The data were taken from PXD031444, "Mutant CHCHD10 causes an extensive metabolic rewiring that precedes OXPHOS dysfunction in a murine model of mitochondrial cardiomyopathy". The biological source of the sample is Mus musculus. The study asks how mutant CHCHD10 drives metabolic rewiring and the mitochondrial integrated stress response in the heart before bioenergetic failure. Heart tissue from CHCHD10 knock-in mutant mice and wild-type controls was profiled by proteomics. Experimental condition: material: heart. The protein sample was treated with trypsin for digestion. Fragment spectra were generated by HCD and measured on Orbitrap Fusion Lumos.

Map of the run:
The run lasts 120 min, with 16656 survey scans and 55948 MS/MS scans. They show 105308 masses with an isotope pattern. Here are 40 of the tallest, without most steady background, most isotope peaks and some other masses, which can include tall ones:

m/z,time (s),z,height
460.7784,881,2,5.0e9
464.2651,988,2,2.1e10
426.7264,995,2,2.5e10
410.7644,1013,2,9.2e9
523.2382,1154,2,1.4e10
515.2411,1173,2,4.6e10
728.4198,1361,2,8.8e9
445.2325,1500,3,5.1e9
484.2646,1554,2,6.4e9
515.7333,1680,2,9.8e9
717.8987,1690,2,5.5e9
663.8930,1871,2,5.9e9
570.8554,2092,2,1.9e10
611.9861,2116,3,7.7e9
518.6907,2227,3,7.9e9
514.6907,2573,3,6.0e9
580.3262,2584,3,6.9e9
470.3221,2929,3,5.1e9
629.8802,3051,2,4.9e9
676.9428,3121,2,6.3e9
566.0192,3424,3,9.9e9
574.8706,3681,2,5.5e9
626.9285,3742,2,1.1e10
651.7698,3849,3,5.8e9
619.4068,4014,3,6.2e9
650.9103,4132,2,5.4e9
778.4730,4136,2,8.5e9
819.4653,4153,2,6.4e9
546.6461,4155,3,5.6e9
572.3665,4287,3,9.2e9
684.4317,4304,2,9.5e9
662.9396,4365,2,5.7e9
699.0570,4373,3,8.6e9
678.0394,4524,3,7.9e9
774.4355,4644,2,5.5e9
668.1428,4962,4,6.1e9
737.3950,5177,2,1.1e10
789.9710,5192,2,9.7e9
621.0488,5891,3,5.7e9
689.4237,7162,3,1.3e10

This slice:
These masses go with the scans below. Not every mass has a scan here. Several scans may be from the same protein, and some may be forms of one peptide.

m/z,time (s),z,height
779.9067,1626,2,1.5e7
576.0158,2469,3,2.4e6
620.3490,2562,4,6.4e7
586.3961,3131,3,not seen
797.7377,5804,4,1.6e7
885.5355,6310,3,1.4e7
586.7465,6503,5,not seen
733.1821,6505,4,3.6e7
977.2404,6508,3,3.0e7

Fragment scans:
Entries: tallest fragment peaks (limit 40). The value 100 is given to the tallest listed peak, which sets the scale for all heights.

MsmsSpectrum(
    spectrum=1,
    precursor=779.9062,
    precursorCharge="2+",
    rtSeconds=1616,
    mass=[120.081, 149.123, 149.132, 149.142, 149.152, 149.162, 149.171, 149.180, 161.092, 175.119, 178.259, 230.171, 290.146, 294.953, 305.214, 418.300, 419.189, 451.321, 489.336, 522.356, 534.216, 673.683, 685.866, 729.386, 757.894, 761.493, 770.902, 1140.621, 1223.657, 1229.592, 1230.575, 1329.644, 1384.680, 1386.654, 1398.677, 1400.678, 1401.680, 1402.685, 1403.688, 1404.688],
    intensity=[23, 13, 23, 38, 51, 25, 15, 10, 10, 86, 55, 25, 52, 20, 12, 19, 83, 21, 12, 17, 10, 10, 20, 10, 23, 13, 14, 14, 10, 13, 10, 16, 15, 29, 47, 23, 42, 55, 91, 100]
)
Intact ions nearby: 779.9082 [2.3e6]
Peak identities:
ion	m/z
y1	175.119
y2	290.146
y3	419.189
y4	534.216
y8	1223.657
y9++	685.866
y10++	729.386
b8	1140.621
a2	161.092
precursor-H2O++	770.902
immonium F	120.081
whole tag	305.214
Leading candidate: TSFGSLK(tmtpro)DEDR
How sure: 99%

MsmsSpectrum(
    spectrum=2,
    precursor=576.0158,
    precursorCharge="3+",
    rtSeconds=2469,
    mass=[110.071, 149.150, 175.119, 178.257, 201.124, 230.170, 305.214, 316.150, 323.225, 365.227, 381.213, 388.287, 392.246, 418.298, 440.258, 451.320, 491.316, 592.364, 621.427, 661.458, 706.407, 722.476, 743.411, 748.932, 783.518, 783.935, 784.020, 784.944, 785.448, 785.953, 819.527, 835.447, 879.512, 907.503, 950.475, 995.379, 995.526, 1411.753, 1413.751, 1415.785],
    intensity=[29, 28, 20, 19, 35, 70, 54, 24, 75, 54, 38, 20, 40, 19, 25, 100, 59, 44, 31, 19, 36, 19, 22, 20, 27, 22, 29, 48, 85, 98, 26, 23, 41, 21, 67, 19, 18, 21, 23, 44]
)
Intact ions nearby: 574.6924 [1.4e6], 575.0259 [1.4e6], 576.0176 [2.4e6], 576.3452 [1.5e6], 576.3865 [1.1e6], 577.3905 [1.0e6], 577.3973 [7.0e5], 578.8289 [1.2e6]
Peak identities:
ion	m/z
y1	451.320
y3	621.427
y4	722.476
y5	819.527
b7	907.503
b6-NH3	743.411
a7	879.512
whole tag	305.214
Leading candidate: (tmtpro)-GRGGAGFPTGLK(tmtpro)
How sure: 90%

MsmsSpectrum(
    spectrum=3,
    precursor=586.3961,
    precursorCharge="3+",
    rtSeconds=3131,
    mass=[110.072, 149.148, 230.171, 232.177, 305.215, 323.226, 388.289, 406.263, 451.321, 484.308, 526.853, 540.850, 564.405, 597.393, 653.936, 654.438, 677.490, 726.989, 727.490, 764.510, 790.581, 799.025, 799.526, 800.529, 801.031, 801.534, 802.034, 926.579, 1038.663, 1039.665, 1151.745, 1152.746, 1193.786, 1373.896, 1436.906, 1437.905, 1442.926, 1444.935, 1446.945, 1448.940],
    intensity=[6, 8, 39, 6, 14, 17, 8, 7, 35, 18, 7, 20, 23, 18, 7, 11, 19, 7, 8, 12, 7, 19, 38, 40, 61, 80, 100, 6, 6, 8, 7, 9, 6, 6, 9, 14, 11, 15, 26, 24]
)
Peak identities:
ion	m/z
y1	451.321
y2	564.405
y3	677.490
y4	790.581
b1	406.263
b3++	484.308
b4++	540.850
b5	1193.786
b5++	597.393
b6++	653.936
whole tag	305.215
b6++ isotope	654.438
Leading candidate: (tmtpro)-TK(tmtpro)EILLK(tmtpro)
How sure: 98%

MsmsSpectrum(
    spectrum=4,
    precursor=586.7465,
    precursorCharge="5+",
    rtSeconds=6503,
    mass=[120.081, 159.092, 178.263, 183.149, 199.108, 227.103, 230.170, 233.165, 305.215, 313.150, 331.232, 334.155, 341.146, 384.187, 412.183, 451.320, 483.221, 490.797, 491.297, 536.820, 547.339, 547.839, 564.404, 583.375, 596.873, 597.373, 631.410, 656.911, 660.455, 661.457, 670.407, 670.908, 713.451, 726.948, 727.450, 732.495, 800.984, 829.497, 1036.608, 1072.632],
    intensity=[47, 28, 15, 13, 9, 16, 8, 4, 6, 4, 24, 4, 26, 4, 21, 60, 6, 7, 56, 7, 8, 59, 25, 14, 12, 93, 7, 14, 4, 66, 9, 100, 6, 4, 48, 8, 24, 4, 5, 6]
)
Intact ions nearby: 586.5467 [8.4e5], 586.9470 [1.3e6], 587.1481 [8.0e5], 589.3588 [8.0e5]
Peak identities:
ion	m/z
y1	451.320
y2	564.404
y3	661.457
y3++	331.232
y4	732.495
y7	1072.632
y7++	536.820
b3++	491.297
b4++	547.839
b5++	597.373
b6++	670.908
b7++	727.450
b8++	800.984
int. PE-CO	199.108
int. PE	227.103
int. FW	334.155
int. PEN	341.146
int. APEN	412.183
immonium F	120.081
immonium W	159.092
whole tag	305.215
Leading candidate: (tmtpro)-K(tmtpro)EDLVFIFWAPENAPLK(tmtpro)
How sure: 99%

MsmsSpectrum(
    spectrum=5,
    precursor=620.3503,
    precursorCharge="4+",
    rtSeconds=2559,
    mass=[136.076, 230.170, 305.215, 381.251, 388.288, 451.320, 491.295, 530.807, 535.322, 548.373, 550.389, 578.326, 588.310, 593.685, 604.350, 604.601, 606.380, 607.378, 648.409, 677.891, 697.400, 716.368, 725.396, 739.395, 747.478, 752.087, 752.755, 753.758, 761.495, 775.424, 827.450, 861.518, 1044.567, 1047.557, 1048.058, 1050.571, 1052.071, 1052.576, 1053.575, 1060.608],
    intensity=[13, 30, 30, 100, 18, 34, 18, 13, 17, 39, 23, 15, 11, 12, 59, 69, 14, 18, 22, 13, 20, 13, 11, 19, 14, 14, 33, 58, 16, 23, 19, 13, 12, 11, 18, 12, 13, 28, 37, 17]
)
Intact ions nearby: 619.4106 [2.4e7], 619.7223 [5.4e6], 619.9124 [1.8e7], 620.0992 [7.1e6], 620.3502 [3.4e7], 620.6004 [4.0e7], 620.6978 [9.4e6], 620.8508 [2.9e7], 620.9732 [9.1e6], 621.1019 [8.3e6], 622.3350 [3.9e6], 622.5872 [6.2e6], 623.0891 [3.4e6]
Peak identities:
ion	m/z
y1	451.320
y2	548.373
y4	761.495
y4++	381.251
y7	1060.608
y7++	530.807
b1	491.295
b2	578.326
b3	725.396
a3	697.400
precursor-CH4SO++++	604.350
whole tag	305.215
precursor-CH4SO++++ isotope	604.601
Leading candidate: (tmtpro)-WSFM(ox)NK(tmtpro)PSDGRPK(tmtpro)
How sure: 99%

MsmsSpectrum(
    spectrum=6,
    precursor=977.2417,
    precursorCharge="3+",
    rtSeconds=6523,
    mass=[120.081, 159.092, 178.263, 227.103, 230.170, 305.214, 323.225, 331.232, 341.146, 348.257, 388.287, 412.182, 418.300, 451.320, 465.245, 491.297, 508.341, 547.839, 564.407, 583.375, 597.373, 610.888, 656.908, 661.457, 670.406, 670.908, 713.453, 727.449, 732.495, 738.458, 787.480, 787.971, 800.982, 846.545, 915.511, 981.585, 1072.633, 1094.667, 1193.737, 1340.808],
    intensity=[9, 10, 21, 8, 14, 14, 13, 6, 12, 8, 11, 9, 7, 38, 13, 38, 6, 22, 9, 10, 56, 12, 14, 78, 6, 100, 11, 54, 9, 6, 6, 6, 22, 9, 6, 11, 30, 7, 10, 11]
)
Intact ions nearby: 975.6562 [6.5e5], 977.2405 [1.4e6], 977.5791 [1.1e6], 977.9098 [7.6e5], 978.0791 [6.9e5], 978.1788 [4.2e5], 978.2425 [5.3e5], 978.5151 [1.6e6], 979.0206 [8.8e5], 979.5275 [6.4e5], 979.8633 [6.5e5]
Same neutral mass as scan 4, in a different charge state and at about the same time. The peaks in common include that scan's b7++, b8++, y1, y2, y3, y3++, y4 and y7.
Peak identities:
ion	m/z
y1	451.320
y2	564.407
y3	661.457
y3++	331.232
y4	732.495
y5	846.545
y7	1072.633
b3	981.585
b3++	491.297
b4	1094.667
b4++	547.839
b5	1193.737
b5++	597.373
b6	1340.808
b6++	670.908
b7++	727.449
b8++	800.982
int. PE	227.103
int. PEN	341.146
int. APEN	412.182
immonium F	120.081
immonium W	159.092
whole tag	305.214
Leading candidate: (tmtpro)-K(tmtpro)EDLVFIFWAPENAPLK(tmtpro)
How sure: 99%

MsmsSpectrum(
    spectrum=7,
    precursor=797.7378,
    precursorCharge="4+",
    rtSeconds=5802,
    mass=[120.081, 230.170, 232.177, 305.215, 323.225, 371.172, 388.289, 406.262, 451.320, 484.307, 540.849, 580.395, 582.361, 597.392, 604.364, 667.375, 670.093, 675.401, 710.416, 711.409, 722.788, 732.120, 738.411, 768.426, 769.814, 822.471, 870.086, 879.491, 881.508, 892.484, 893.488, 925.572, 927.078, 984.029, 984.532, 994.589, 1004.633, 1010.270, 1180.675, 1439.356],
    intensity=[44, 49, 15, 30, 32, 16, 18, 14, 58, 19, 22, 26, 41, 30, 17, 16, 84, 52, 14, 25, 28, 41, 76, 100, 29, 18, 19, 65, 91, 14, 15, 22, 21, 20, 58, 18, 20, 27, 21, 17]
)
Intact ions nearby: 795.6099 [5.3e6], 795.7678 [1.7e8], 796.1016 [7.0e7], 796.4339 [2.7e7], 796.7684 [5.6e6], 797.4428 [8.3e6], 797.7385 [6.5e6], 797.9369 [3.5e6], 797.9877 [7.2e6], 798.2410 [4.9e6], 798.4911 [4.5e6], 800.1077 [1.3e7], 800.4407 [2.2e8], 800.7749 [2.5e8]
Relative to scan 3, this peptide measures about 1430.76 Da heavier. Recurring here: scan 3's b1, b3++, b4++, b5++ and y1.
Peak identities:
ion	m/z
y1	451.320
y2	582.361
y3	711.409
y4	768.426
y5	881.508
y6	994.589
y7	1180.675
b1	406.262
b3++	484.307
b4++	540.849
b5++	597.392
b7++	870.086
b7+++	580.395
b10++	1004.633
b10+++	670.093
b11+++	732.120
b12+++	769.814
whole tag	305.215
Leading candidate: (tmtpro)-TK(tmtpro)EILLK(tmtpro)GPDWILGEMK(tmtpro)
How sure: 99%

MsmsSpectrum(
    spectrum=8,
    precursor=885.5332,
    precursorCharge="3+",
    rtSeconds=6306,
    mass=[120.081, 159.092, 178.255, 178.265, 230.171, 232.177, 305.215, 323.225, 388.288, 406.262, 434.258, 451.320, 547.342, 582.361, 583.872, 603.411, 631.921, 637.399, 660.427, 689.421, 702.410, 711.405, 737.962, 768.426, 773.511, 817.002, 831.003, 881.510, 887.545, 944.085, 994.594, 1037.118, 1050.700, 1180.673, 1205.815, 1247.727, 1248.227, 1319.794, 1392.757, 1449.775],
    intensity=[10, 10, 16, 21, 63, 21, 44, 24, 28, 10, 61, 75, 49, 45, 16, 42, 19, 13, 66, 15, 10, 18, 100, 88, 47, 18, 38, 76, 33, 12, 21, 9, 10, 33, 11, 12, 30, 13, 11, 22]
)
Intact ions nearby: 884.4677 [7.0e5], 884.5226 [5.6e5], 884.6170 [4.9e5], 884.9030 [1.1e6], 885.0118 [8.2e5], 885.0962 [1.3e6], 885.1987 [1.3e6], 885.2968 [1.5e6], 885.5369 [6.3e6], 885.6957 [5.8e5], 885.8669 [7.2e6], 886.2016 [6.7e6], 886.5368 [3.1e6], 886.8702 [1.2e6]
Compared with scan 7, the neutral mass is about 533.34 Da lighter. The peaks in common include scan 7's y1, y2, y3, y4, y5, y6 and y7. Shifted by that mass, divided by the ion's charge: scan 7's b7++ to 603.411 (b5++ here), b10++ to 737.962 (b8++ here).
Peak identities:
ion	m/z
y1	451.320
y2	582.361
y3	711.405
y4	768.426
y5	881.510
y6	994.594
y7	1180.673
y9	1392.757
y10	1449.775
b1	434.258
b2	547.342
b3	660.427
b4	773.511
b5	1205.815
b5++	603.411
b6++	631.921
b8++	737.962
b9++	831.003
b10++	887.545
b11++	944.085
b13++	1037.118
a1	406.262
int. K(tmtpro)GPD	702.410
immonium W	159.092
whole tag	305.215
Leading candidate: (tmtpro)-EILLK(tmtpro)GPDWILGEMK(tmtpro)
How sure: 99%

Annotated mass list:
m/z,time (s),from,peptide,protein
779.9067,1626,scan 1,TSFGSLK(tmtpro)DEDR,Ndufv1
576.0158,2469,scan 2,(tmtpro)-GRGGAGFPTGLK(tmtpro),Ndufv1
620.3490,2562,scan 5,(tmtpro)-WSFM(ox)NK(tmtpro)PSDGRPK(tmtpro),Ndufv1
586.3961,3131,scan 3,(tmtpro)-TK(tmtpro)EILLK(tmtpro),Ndufv1 (or a close relative)
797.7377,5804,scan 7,(tmtpro)-TK(tmtpro)EILLK(tmtpro)GPDWILGEMK(tmtpro),Ndufv1
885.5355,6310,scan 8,(tmtpro)-EILLK(tmtpro)GPDWILGEMK(tmtpro),Ndufv1
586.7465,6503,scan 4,(tmtpro)-K(tmtpro)EDLVFIFWAPENAPLK(tmtpro),Cfl1
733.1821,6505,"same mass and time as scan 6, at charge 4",(tmtpro)-K(tmtpro)EDLVFIFWAPENAPLK(tmtpro),Cfl1
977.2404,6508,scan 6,(tmtpro)-K(tmtpro)EDLVFIFWAPENAPLK(tmtpro),Cfl1

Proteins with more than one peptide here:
- Scans 1, 2, 3, 5, 7 and 8: 6 peptides of NADH dehydrogenase [ubiquinone] flavoprotein 1, mitochondrial (Ndufv1, Q91YT0). These scans cover residues 30-40, 65-81 and 87-111 of its 464 residues. 1 of the peptides could also come from a close relative.